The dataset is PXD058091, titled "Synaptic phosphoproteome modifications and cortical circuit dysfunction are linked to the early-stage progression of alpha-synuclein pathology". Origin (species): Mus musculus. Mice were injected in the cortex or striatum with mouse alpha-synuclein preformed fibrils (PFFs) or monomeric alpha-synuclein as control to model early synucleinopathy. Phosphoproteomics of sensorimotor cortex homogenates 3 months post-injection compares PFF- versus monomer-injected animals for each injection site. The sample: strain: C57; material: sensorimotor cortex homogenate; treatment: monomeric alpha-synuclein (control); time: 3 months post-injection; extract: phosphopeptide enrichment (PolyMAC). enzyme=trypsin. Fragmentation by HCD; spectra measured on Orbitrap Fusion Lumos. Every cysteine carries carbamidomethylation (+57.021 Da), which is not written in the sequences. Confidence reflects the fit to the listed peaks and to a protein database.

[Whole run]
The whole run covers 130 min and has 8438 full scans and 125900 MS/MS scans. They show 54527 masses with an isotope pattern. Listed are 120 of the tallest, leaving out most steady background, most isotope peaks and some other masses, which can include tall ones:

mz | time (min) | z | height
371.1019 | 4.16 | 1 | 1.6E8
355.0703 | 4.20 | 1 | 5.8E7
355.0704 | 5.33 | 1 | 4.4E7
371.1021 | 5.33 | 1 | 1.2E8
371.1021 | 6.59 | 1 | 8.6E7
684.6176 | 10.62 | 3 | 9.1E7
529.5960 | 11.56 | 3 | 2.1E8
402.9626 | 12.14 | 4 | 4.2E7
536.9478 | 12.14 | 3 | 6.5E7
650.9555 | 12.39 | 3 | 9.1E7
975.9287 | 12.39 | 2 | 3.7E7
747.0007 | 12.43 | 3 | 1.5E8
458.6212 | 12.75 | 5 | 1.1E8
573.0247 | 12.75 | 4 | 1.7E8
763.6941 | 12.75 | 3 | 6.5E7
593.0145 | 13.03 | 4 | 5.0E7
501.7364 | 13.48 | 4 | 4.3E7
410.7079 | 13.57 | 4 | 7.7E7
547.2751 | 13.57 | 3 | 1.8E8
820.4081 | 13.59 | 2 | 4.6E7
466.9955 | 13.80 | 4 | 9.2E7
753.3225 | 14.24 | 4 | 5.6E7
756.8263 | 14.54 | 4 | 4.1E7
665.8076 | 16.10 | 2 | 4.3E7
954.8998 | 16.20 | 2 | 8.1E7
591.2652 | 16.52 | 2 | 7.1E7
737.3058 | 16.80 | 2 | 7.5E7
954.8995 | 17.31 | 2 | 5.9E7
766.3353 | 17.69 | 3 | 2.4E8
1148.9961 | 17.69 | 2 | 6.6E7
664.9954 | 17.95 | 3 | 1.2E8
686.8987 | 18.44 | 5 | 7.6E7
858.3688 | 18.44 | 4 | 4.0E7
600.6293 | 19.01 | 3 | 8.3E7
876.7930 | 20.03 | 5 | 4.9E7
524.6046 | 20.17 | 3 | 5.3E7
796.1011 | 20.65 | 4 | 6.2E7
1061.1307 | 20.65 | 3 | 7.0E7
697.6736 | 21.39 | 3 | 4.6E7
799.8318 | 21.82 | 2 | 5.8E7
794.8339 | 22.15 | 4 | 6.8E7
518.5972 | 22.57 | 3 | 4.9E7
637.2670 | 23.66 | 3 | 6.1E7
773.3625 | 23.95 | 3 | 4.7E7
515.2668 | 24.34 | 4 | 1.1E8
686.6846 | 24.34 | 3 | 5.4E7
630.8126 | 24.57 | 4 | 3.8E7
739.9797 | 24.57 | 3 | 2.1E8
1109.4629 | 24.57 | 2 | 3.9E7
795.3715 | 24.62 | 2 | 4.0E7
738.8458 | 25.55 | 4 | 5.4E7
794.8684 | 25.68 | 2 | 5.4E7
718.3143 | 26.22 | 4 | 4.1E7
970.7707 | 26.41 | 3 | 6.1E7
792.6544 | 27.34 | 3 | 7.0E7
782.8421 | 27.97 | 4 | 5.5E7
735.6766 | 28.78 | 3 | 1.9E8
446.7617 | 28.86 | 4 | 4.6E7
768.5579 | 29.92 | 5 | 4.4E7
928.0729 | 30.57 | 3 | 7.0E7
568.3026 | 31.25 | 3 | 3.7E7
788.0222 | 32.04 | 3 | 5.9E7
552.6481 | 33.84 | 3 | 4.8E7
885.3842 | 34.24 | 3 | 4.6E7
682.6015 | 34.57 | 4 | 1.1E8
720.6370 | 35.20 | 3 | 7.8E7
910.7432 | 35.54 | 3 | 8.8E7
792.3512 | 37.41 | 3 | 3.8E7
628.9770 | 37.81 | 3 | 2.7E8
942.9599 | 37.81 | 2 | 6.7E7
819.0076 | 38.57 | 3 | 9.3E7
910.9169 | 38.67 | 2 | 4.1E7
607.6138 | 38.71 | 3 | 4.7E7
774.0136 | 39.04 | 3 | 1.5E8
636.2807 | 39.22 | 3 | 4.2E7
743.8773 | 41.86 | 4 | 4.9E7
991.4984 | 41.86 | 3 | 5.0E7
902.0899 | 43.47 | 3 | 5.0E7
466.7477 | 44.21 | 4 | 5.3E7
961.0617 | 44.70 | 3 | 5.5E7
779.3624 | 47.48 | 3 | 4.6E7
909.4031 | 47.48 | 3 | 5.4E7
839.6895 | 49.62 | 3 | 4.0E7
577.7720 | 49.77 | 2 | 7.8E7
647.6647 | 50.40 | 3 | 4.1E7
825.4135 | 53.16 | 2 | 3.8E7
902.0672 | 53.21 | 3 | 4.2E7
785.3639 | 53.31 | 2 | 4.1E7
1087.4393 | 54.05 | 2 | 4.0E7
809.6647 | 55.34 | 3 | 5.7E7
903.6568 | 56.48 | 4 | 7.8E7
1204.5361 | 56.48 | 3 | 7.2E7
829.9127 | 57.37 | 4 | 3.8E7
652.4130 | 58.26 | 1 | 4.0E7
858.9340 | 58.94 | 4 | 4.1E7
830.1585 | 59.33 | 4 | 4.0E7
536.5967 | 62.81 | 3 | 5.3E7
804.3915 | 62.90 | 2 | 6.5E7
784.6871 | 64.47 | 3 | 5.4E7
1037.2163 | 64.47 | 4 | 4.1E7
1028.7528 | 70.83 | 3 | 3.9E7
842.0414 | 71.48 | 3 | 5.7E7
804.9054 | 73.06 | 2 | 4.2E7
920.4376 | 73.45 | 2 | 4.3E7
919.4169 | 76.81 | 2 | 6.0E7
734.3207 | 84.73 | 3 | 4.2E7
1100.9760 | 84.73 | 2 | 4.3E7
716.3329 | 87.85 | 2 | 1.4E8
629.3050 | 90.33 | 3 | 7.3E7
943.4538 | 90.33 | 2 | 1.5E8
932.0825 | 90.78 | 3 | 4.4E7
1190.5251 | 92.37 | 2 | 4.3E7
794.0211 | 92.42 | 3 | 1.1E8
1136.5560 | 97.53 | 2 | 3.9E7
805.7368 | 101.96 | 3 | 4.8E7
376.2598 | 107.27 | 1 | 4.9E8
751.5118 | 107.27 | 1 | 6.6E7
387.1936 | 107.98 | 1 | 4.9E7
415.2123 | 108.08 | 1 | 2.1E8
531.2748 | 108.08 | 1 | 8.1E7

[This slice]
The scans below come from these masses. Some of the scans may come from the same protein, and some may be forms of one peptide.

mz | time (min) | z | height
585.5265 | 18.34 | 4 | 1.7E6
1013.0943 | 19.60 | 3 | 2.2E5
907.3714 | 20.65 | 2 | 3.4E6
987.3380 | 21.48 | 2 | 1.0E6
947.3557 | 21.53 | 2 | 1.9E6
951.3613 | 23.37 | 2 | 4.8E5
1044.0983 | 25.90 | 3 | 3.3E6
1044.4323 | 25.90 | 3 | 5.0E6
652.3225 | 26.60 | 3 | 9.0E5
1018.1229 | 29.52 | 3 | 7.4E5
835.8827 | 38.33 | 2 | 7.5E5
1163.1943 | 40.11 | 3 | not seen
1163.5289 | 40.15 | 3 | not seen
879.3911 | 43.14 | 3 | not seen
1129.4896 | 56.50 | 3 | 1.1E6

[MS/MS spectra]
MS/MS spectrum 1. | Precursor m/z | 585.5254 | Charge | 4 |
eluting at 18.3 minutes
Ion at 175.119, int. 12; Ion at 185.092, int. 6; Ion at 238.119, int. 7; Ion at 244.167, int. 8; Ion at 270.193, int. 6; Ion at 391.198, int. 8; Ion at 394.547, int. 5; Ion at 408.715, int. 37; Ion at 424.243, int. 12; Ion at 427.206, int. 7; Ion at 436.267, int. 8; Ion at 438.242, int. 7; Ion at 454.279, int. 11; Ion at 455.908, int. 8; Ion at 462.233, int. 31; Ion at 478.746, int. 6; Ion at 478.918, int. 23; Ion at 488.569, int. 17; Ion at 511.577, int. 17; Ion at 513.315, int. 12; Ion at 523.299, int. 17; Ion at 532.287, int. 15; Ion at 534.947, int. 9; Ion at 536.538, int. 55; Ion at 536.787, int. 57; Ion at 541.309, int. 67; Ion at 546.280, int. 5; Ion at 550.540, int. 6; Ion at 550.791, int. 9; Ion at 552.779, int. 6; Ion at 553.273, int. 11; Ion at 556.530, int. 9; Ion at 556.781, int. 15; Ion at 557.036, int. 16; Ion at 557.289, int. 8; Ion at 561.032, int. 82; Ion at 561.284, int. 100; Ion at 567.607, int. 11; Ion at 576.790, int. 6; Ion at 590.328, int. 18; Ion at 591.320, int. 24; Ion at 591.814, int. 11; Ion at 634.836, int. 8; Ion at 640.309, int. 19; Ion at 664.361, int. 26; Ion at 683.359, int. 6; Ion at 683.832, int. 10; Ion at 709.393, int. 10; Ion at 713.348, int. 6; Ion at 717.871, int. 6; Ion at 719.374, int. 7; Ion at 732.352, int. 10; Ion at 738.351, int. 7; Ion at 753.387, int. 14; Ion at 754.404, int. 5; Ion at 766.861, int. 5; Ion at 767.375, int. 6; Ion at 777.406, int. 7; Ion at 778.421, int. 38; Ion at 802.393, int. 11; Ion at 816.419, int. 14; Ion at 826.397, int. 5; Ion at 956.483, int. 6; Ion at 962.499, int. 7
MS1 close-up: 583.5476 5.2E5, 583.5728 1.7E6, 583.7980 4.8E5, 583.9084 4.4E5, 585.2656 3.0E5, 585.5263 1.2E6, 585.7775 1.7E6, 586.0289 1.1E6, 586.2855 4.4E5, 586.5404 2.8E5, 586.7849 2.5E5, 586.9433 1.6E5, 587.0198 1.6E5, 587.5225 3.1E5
Ions assigned: no assignments
Proposed sequence: no peptide assigned

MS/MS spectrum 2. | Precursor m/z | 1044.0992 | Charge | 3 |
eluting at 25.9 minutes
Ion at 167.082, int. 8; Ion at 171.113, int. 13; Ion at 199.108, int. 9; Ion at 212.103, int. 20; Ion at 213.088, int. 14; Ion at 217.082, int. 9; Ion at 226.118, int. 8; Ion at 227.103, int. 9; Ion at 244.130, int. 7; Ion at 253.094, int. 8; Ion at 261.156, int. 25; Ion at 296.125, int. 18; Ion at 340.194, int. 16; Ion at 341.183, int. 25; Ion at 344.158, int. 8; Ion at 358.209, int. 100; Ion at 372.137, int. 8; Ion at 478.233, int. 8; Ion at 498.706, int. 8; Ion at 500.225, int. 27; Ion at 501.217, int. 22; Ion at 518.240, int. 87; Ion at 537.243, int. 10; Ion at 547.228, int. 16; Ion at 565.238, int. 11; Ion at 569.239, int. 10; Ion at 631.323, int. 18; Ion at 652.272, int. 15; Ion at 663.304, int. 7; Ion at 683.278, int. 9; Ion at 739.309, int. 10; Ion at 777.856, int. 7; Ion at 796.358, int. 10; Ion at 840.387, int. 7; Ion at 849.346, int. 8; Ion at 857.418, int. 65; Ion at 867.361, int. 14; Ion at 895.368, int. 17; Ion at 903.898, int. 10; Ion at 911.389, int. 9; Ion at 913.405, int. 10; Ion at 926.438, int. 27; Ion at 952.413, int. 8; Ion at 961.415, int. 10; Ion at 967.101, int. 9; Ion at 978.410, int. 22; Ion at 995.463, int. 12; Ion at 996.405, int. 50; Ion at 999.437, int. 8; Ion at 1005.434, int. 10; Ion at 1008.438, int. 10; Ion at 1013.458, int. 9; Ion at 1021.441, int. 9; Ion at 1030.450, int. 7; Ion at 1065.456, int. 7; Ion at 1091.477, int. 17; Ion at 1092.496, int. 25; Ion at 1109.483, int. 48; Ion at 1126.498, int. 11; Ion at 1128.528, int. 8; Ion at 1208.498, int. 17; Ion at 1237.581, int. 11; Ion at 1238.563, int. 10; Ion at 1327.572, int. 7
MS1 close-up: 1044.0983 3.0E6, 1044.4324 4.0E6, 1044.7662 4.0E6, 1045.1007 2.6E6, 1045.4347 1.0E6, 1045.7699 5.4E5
Ions assigned: y3 at 358.209, y4 at 518.240, y7 at 857.418, b10 at 996.405, b11 at 1109.483, y8-H3PO4 at 926.438, y2 at 261.156, y3-NH3 at 341.183, y4-NH3 at 501.217, int(NP) at 212.103, y5 at 631.323, b3-H2O at 296.125, b11-H2O at 1091.477, y10 at 1208.498, b6-H2O at 547.228, b7 at 652.272, int(PD) at 213.088, b9 at 867.361, a2 at 171.113, b12 at 1237.581, b6 at 565.238, a6 at 537.243, b8 at 739.309, int(SE) at 217.082, int(PE) at 227.103, b2 at 199.108, b9-H2O at 849.346, b10 2+ at 498.706, int(CPN) at 372.137, y2-NH3 at 244.130, y7-NH3 at 840.387, b15 2+ at 777.856
Proposed sequence: TPDGGHSSQEIKSETSS[+79.9663]NPSS[+79.9663]PEICPNK, probability 55% or TPDGGHSSQEIKSETS[+79.9663]SNPSS[+79.9663]PEICPNK, probability 30%
The doubt is over which residue is modified.

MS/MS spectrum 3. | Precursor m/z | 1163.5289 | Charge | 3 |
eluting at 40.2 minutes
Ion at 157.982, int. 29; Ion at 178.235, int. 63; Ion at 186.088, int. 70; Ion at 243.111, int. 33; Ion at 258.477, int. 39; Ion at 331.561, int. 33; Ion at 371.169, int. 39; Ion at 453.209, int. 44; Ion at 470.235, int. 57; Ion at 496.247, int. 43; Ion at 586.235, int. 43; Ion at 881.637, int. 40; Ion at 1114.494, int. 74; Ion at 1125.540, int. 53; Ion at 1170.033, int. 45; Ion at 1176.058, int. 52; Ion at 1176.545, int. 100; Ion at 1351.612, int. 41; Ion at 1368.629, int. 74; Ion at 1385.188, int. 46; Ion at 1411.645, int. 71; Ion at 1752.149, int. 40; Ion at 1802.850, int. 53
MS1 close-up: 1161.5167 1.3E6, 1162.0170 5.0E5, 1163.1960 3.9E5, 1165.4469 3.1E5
Ions assigned: b2 at 186.088, b5 at 470.235, b5-NH3 at 453.209, y4 at 496.247, b4 at 371.169, b3 at 243.111
Proposed sequence: NAGQVVS[+79.9663]PQSAPACAENKNDVSRENSTVDFSK isolated at M+2, probability 25% or NAGQVVSPQSAPACAENKNDVSRENS[+79.9663]TVDFSK isolated at M+2, probability 10% or NAGQVVSPQSAPACAENKNDVS[+79.9663]RENSTVDFSK isolated at M+2, probability 10% or NAGQVVSPQS[+79.9663]APACAENKNDVSRENSTVDFSK isolated at M+2, probability 5%
The doubt is over which residue is modified.

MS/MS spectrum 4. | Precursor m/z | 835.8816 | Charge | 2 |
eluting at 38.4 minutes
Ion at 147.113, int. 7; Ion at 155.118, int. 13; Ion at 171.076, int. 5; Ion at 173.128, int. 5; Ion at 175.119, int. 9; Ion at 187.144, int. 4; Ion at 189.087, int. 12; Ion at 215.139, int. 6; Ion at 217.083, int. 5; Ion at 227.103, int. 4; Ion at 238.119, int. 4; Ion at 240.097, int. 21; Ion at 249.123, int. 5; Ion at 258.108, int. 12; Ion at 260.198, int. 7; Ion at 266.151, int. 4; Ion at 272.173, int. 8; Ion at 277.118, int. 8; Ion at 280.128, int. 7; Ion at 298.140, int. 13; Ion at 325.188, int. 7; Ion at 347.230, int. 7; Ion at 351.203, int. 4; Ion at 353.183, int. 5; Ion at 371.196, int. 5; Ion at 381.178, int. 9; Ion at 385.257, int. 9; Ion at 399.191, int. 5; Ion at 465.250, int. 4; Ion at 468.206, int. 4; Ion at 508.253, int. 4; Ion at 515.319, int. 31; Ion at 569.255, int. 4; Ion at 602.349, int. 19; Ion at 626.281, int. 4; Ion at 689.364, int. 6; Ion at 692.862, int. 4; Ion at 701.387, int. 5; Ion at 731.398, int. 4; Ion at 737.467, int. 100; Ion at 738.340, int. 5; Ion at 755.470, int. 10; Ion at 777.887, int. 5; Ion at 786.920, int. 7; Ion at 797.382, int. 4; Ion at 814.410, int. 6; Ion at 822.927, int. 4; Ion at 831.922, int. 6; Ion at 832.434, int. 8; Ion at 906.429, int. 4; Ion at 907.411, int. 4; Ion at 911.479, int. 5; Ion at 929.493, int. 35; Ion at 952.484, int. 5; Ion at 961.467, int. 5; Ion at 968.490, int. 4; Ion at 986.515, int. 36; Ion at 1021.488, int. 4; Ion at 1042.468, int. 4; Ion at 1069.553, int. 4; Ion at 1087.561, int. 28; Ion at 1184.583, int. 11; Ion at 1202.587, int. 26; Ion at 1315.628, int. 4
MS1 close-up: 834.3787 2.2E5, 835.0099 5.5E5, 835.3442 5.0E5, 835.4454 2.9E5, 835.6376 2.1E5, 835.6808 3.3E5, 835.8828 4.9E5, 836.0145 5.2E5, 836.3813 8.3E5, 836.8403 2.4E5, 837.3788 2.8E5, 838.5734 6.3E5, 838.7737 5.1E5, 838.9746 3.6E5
Ions assigned: y10 at 986.515, y9 at 929.493, y5 at 515.319, y11 at 1087.561, y12 at 1202.587, y6 at 602.349, b2 at 189.087, b3-H3PO4 at 258.108, y12-H2O at 1184.583, y8 at 832.434, y2 at 260.198, y3 at 347.230, y1 at 147.113, b2-H2O at 171.076, int(DT) at 217.083, y9-H2O at 911.479, b4-H3PO4 at 371.196, y7 at 731.398, y9 2+ at 465.250, y11-H2O at 1069.553
Proposed sequence: STS[+79.9663]IDTGPTESPASLK, probability 95%

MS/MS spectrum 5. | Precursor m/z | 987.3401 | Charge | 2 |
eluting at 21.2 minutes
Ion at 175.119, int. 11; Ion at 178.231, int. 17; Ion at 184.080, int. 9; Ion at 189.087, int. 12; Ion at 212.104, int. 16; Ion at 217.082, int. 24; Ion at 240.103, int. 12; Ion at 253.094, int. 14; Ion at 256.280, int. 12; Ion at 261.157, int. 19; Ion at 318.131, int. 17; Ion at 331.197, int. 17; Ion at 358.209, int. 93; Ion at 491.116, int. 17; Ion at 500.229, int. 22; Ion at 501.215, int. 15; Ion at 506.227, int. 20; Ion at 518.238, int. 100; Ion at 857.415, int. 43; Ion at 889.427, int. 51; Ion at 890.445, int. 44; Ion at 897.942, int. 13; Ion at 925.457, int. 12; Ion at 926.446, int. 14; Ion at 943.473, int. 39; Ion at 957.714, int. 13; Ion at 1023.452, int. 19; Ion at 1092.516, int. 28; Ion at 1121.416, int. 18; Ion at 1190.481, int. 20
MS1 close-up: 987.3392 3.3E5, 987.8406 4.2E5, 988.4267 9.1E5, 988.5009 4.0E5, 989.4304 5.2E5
Ions assigned: y4 at 518.238, y3 at 358.209, y7 at 857.415, b2 at 217.082, y4-H2O at 500.229, y10-H3PO4 at 1190.481, y2 at 261.157, b3 at 318.131, int(NP) at 212.104, y4-NH3 at 501.215, y8-H3PO4 at 926.446, a2 at 189.087
Proposed sequence: SETSS[+79.9663]NPS[+79.9663]S[+79.9663]PEICPNK, probability 40% or SETS[+79.9663]S[+79.9663]NPSS[+79.9663]PEICPNK, probability 30% or SETS[+79.9663]SNPS[+79.9663]S[+79.9663]PEICPNK, probability 15%
The doubt is over which residue is modified.

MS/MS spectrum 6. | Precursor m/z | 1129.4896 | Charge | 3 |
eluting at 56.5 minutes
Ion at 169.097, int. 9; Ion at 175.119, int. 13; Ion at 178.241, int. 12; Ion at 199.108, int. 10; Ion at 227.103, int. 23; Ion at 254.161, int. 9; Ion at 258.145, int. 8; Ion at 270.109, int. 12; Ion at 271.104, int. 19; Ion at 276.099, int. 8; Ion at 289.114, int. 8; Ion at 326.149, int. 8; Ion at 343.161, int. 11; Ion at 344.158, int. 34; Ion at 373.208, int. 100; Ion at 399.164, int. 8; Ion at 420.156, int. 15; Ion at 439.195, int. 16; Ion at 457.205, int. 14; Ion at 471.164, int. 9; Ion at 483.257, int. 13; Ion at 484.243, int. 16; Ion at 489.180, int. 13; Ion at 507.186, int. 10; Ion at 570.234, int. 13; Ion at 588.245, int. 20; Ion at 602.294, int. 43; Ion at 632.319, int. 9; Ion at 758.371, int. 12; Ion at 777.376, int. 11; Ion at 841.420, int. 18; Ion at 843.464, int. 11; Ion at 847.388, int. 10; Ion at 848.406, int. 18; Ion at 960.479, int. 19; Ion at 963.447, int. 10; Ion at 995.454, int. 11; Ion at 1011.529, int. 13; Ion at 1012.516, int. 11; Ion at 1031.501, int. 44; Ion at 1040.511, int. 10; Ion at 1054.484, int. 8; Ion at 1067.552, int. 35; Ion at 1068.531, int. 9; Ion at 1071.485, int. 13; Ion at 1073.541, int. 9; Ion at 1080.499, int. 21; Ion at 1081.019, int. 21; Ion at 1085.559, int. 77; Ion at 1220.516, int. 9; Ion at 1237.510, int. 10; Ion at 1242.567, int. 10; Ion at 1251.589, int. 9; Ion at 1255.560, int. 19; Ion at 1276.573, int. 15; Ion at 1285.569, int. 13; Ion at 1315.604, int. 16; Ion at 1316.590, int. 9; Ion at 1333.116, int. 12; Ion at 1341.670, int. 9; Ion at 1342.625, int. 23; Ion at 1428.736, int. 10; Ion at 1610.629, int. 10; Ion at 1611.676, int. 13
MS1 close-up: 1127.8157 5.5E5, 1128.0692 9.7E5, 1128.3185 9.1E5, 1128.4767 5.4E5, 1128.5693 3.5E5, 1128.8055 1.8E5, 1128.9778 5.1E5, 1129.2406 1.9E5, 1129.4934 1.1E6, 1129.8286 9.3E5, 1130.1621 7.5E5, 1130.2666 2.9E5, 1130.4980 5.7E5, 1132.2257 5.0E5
Ions assigned: y3 at 373.208, b7-H2O at 588.245, b4-H2O at 271.104, y11-H3PO4 at 1255.560, y4-NH3 at 484.243, b5 at 420.156, b30-H2O 2+ at 1611.676, b6-H2O at 489.180, y23-H3PO4 2+ at 1285.569, y4-H2O at 483.257, y6 at 758.371, int(VDQ) at 343.161, b6 at 507.186, int(SGM) at 276.099, y2-H2O at 258.145, b4 at 289.114
Proposed sequence: SGSGMSVISSSSVDQRLPEEPS[+79.9663]SEDEQQPEK, probability 30% or SGSGMSVISSSSVDQRLPEEPSS[+79.9663]EDEQQPEK, probability 20%
The doubt is over which residue is modified.

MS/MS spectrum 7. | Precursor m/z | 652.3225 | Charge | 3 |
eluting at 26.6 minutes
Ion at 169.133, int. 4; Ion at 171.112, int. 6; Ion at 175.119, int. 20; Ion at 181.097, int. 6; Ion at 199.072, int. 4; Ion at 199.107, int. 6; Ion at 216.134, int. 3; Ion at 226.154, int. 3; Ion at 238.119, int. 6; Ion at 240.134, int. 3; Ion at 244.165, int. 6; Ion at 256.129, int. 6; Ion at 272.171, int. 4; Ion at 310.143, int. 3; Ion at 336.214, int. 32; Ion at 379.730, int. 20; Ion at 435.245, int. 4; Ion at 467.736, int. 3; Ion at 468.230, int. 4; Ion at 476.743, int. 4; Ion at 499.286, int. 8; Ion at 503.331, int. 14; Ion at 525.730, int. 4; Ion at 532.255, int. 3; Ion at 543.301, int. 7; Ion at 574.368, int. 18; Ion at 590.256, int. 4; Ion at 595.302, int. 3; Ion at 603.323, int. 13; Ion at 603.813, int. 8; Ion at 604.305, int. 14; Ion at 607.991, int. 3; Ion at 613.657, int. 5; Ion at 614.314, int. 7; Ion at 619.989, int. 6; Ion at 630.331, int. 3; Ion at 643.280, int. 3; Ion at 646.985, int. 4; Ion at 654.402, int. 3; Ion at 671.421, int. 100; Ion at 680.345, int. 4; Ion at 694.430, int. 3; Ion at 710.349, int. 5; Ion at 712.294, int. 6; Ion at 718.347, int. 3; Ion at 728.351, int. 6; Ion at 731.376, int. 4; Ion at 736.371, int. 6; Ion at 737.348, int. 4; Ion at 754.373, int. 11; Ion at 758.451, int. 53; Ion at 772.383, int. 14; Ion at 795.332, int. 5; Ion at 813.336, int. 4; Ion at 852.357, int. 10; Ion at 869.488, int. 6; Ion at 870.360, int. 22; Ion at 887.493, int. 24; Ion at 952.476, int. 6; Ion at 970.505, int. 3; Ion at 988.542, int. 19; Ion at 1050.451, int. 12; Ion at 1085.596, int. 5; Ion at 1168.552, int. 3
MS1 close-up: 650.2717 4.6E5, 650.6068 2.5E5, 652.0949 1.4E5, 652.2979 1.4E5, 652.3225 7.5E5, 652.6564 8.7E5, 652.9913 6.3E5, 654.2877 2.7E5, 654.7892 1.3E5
Ions assigned: y6 at 671.421, y7 at 758.451, y6 2+ at 336.214, y8 at 887.493, b8 at 870.360, y7 2+ at 379.730, y1 at 175.119, y9 at 988.542, y5 at 574.368, y4 at 503.331, b8-H3PO4 at 772.383, b10-H2O at 1050.451, b8-H2O at 852.357, b5-H3PO4 at 499.286, b6-H3PO4 at 614.314, y10 2+ at 543.301, int(TGP) at 256.129, b6 at 712.294, int(TGP-H2O) at 238.119, b2-NH3 at 199.107, y8-H2O at 869.488, b7-H2O at 795.332, y10 at 1085.596, b7 at 813.336, y8-H2O 2+ at 435.245, b10-H2O 2+ at 525.730, b2 at 216.134
Proposed sequence: KSTS[+79.9663]IDTGPTESPASLKR, probability 60% or KST[+79.9663]SIDTGPTESPASLKR, probability 30%
The doubt is over which residue is modified.

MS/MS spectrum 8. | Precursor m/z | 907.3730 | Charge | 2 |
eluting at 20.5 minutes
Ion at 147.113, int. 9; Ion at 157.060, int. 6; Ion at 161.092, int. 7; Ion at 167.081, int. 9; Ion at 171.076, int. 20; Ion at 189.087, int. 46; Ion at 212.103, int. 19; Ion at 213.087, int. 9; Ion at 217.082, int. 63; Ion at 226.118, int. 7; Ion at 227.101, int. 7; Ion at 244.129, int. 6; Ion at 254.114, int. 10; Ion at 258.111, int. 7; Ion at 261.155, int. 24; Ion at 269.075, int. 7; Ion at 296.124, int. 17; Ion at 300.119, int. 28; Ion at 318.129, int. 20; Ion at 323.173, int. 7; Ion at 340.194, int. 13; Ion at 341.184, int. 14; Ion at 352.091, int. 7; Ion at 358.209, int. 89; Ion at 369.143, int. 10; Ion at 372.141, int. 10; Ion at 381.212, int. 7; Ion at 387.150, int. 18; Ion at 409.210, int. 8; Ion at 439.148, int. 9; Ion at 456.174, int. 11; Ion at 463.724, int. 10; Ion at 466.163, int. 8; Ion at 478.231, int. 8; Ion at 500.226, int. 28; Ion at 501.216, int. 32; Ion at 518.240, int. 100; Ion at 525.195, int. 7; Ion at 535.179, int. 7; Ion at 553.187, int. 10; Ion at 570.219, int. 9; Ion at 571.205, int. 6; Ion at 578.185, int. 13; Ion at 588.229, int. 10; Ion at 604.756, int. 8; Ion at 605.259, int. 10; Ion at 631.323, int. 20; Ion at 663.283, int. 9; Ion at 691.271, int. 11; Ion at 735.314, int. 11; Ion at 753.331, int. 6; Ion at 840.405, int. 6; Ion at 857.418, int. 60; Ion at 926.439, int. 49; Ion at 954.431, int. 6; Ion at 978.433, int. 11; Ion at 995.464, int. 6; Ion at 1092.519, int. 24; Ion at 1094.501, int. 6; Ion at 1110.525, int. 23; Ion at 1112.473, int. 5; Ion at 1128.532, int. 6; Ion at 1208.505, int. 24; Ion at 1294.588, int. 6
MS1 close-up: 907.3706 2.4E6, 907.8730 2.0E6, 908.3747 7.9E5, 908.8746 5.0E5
Ions assigned: y4 at 518.240, y3 at 358.209, b2 at 217.082, y7 at 857.418, y8-H3PO4 at 926.439, a2 at 189.087, y4-NH3 at 501.216, b3-H2O at 300.119, y4-H2O at 500.226, y2 at 261.155, y10 at 1208.505, y10-H3PO4 at 1110.525, y5 at 631.323, b3 at 318.129, int(NP) at 212.103, b4-H2O at 387.150, y3-NH3 at 341.184, int(PSS[+79.9663]PE) at 578.185, int(PSS[+79.9663]PEI) at 691.271, b6-H2O at 588.229, y8-H3PO4 2+ at 463.724, y10 2+ isotope at 605.259, y1 at 147.113, y10 2+ at 604.756, int(PSS[+79.9663]) at 352.091, int(PE) at 227.101, y2-NH3 at 244.129
Proposed sequence: SETSSNPSS[+79.9663]PEICPNK, probability 98%

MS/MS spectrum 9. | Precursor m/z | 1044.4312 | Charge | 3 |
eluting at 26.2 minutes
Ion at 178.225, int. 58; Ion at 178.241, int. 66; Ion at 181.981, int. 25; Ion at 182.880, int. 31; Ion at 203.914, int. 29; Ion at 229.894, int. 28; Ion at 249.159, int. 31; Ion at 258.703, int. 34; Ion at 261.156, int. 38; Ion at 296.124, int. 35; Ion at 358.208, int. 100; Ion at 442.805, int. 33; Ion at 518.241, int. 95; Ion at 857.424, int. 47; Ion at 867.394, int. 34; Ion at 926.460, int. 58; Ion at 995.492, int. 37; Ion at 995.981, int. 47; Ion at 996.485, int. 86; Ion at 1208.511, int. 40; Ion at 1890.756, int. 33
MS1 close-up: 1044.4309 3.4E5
Ions assigned: y3 at 358.208, y4 at 518.241, y7 at 857.424, y10 at 1208.511, y2 at 261.156, b3-H3PO4 at 296.124
Proposed sequence: T[+79.9663]PDGGHSSQEIKSETSSNPSS[+79.9663]PEICPNK isolated at M+1, probability 25% or TPDGGHSSQEIKSETSS[+79.9663]NPSS[+79.9663]PEICPNK isolated at M+1, probability 5%
The doubt is over which residue is modified.

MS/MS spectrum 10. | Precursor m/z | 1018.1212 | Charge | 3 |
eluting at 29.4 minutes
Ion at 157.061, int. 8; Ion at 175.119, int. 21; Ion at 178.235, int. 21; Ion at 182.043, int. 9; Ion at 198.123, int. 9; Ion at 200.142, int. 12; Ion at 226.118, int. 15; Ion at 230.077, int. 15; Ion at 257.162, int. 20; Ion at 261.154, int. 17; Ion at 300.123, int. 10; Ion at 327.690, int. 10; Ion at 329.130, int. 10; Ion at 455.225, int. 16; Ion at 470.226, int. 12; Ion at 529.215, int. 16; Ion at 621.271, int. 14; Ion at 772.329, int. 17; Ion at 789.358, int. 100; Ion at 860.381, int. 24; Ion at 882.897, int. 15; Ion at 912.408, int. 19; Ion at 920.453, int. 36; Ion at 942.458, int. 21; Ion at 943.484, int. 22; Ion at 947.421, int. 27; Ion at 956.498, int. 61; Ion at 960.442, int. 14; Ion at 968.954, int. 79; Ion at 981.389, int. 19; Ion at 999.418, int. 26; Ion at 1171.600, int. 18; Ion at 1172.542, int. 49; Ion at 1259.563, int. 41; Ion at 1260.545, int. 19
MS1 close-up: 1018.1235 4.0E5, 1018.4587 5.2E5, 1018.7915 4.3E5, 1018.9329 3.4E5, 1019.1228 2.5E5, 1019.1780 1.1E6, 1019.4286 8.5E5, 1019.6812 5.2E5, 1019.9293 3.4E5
Ions assigned: y7 at 789.358, y11 at 1172.542, y12 at 1259.563, y9 at 947.421, b9-H3PO4 at 999.418, y8 at 860.381, b2 at 257.162, y2 at 261.154, y7-NH3 at 772.329, b4-H3PO4 at 455.225, int(PQ) at 226.118, y5 at 621.271, int(PAC) at 329.130, int(PQ-CO) at 198.123
Proposed sequence: KQS[+79.9663]EPNSMDKNAGQVVSPQSAPACAENK, probability 55% or KQSEPNS[+79.9663]MDKNAGQVVSPQSAPACAENK, probability 30%
The doubt is over which residue is modified.

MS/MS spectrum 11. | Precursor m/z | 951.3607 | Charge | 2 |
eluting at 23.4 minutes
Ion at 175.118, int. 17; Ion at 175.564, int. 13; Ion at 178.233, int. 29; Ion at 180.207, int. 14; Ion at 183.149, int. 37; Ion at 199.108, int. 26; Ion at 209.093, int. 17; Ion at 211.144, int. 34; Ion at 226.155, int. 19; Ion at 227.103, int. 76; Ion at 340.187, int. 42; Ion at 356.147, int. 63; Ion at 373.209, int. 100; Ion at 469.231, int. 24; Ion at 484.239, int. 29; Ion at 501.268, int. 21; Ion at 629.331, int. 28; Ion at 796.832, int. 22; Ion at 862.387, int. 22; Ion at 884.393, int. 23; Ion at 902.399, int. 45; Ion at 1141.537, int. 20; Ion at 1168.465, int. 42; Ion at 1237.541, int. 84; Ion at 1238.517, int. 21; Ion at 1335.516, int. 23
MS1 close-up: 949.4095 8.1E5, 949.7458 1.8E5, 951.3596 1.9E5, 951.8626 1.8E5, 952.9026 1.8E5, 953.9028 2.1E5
Ions assigned: y3 at 373.209, int(PEE) at 356.147, b3 at 340.187, a2 at 183.149, b2 at 211.144, y4-NH3 at 484.239, y5 at 629.331, b4 at 469.231, y11-H3PO4 at 1335.516, y4 at 501.268
Proposed sequence: LPEEPS[+79.9663]S[+79.9663]EDEQQPEK, probability 90%

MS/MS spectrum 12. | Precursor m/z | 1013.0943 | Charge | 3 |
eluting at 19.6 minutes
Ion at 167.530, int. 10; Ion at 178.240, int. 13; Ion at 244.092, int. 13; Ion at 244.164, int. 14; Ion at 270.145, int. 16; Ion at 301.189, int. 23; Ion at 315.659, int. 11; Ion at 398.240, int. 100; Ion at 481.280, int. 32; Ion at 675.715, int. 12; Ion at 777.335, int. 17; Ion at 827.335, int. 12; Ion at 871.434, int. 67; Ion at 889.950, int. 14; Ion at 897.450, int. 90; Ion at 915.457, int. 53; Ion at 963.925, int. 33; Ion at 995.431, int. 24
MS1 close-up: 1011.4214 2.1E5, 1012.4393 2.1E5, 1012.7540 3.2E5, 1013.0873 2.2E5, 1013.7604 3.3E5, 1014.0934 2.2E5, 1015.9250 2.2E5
Ions assigned: y4 at 398.240, y5-H3PO4 at 481.280, y3 at 301.189, b3 at 244.092
Proposed sequence: GADDAKEGDGASHTSQGCVESAEPTT[+79.9663]PPGK isolated at M+1, probability 30% or GADDAKEGDGASHTSQGCVES[+79.9663]AEPTTPPGK isolated at M+1, probability 15% or GADDAKEGDGASHTSQGCVESAEPT[+79.9663]TPPGK isolated at M+1, probability 5%
The doubt is over which residue is modified.

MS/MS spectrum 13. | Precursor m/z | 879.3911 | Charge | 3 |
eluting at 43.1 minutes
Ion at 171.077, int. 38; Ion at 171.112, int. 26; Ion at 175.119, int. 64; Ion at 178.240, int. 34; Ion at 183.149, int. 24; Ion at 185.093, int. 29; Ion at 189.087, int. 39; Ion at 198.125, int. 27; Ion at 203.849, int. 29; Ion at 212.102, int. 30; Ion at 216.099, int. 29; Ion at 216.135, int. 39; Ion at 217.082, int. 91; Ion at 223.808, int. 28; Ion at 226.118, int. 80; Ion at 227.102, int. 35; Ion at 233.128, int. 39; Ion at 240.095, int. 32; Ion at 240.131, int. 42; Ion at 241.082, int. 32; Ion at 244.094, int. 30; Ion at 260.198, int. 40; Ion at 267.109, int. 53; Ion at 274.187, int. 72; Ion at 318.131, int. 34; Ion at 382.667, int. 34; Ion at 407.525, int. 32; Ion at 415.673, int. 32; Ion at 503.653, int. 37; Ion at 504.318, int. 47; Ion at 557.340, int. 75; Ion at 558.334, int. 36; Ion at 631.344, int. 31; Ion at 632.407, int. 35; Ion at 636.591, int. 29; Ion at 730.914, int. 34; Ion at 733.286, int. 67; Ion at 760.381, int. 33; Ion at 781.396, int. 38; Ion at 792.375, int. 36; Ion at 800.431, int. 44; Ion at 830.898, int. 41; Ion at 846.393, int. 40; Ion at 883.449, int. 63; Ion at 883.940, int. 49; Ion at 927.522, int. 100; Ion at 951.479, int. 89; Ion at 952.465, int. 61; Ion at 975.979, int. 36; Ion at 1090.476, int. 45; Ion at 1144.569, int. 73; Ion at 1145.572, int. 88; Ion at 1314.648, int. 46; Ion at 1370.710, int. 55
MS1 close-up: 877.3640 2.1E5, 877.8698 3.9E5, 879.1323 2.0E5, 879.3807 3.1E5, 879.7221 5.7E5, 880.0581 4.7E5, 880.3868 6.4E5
Ions assigned: b2 at 217.082, y14 2+ at 883.940, y4 at 504.318, y13 2+ at 800.431, y2 at 260.198, a2 at 189.087, y16 2+ at 975.979, y5 at 632.407, b3 at 318.131
Proposed sequence: SETS[+79.9663]SNPSS[+79.9663]PEICPNKEKPFIK, probability 45% or SETSS[+79.9663]NPSS[+79.9663]PEICPNKEKPFIK, probability 25% or SETS[+79.9663]SNPS[+79.9663]SPEICPNKEKPFIK, probability 5%
The doubt is over which residue is modified.

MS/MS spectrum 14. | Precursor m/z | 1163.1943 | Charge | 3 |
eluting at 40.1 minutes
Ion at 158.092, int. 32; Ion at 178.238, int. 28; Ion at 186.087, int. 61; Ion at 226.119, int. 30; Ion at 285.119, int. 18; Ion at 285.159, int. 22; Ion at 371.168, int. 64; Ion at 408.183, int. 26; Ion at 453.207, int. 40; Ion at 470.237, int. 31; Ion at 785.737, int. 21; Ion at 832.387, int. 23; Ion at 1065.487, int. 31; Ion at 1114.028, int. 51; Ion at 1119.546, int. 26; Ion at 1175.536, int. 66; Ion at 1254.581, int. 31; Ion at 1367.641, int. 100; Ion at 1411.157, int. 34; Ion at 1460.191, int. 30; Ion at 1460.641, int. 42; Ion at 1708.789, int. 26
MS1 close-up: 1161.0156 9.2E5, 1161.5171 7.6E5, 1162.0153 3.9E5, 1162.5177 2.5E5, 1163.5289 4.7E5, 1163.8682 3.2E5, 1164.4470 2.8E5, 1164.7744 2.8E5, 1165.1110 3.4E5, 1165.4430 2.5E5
Ions assigned: b14 at 1367.641, y21-H3PO4 2+ at 1175.536, b4 at 371.168, b2 at 186.087, b5-NH3 at 453.207, a2 at 158.092, y23-H3PO4 2+ at 1254.581, b5 at 470.237, y27-H3PO4 2+ at 1460.191, int(PQ) at 226.119, b12-NH3 at 1119.546
Proposed sequence: NAGQVVSPQSAPACAENKNDVSRENSTVDFS[+79.9663]K isolated at M+1, probability 20% or NAGQVVSPQSAPACAENKNDVSRENS[+79.9663]TVDFSK isolated at M+1, probability 15% or NAGQVVSPQSAPACAENKNDVS[+79.9663]RENSTVDFSK isolated at M+1, probability 15% or NAGQVVSPQSAPACAENKNDVSRENST[+79.9663]VDFSK isolated at M+1, probability 10%
The doubt is over which residue is modified.

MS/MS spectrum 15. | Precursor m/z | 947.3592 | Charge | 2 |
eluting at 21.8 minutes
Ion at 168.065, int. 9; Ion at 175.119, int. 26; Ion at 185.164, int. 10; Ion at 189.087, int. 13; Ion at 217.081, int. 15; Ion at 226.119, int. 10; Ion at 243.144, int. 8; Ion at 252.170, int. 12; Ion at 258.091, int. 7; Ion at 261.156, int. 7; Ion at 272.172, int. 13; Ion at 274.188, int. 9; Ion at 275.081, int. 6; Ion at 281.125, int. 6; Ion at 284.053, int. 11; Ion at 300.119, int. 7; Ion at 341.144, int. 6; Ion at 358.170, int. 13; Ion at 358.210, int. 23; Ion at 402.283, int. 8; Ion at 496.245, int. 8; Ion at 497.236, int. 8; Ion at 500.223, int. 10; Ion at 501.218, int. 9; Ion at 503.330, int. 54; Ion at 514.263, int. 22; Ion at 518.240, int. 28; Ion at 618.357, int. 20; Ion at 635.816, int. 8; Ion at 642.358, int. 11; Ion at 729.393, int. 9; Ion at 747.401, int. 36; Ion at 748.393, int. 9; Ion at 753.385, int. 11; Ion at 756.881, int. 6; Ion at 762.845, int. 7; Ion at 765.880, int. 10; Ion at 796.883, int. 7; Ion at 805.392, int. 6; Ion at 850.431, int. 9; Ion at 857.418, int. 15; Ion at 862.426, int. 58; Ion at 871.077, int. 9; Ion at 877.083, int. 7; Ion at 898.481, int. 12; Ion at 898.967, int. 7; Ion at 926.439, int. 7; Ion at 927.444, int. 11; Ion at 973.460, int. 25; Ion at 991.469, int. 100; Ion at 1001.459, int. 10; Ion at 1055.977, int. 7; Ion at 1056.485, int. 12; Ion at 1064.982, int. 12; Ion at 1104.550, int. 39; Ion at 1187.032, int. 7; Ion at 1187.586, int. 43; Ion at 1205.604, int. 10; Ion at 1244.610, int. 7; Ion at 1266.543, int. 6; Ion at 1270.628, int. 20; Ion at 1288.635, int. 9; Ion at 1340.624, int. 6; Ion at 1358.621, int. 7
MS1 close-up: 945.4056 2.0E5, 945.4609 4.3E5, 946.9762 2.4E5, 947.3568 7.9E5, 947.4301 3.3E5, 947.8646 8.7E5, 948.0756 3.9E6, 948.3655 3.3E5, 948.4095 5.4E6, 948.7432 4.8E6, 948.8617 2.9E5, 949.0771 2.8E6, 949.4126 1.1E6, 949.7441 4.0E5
Ions assigned: y4 at 518.240, y3 at 358.210, b2 at 217.081, y7 at 857.418, a2 at 189.087, y4-NH3 at 501.218, y2-H2O at 243.144, y2 at 261.156, y8-H3PO4 at 926.439, b3-H2O at 300.119
Proposed sequence: SETSS[+79.9663]NPSS[+79.9663]PEICPNK, probability 25% or SETSSNPS[+79.9663]S[+79.9663]PEICPNK, probability 25% or SET[+79.9663]SSNPSS[+79.9663]PEICPNK, probability 15% or SETS[+79.9663]SNPSS[+79.9663]PEICPNK, probability 10%
The doubt is over which residue is modified.

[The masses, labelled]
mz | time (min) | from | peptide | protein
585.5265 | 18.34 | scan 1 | unassigned | -
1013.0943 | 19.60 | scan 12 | GADDAKEGDGASHTSQGCVESAEPTT[+79.9663]PPGK isolated at M+1 (only a guess) | Akap6, if the peptide is right
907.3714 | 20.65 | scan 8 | SETSSNPSS[+79.9663]PEICPNK | Rap1gap2
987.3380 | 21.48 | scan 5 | SETSS[+79.9663]NPS[+79.9663]S[+79.9663]PEICPNK (site uncertain) | Rap1gap2
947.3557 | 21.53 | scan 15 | SETSS[+79.9663]NPSS[+79.9663]PEICPNK (only a guess) | Rap1gap2, if the peptide is right
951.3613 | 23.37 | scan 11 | LPEEPS[+79.9663]S[+79.9663]EDEQQPEK | Itsn1
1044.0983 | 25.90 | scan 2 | TPDGGHSSQEIKSETSS[+79.9663]NPSS[+79.9663]PEICPNK (site uncertain) | Rap1gap2
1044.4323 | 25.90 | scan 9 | T[+79.9663]PDGGHSSQEIKSETSSNPSS[+79.9663]PEICPNK isolated at M+1 (only a guess) | Rap1gap2, if the peptide is right
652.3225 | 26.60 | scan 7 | KSTS[+79.9663]IDTGPTESPASLKR (site uncertain) | Itsn1
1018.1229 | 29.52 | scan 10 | KQS[+79.9663]EPNSMDKNAGQVVSPQSAPACAENK (site uncertain) | Slc4a10
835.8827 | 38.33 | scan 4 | STS[+79.9663]IDTGPTESPASLK | Itsn1
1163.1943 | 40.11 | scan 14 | NAGQVVSPQSAPACAENKNDVSRENSTVDFS[+79.9663]K isolated at M+1 (only a guess) | Slc4a10, if the peptide is right
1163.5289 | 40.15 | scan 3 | NAGQVVS[+79.9663]PQSAPACAENKNDVSRENSTVDFSK isolated at M+2 (only a guess) | Slc4a10, if the peptide is right
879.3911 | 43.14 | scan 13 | SETS[+79.9663]SNPSS[+79.9663]PEICPNKEKPFIK (only a guess) | Rap1gap2, if the peptide is right
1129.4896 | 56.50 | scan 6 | SGSGMSVISSSSVDQRLPEEPS[+79.9663]SEDEQQPEK (only a guess) | Itsn1, if the peptide is right

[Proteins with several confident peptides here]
- Scans 2, 5 and 8: 2 peptides of Rap1 GTPase-activating protein 2 (Rap1gap2, Q5SVL6). These scans cover residues 574-601 of its 712 residues. Scans 9, 13 and 15 may belong here too.
- Scans 4, 7 and 11: 3 peptides of Intersectin-1 (Itsn1, Q9Z0R4). These scans cover residues 329-343 and 968-985 of its 1714 residues. Scan 6 may belong here too.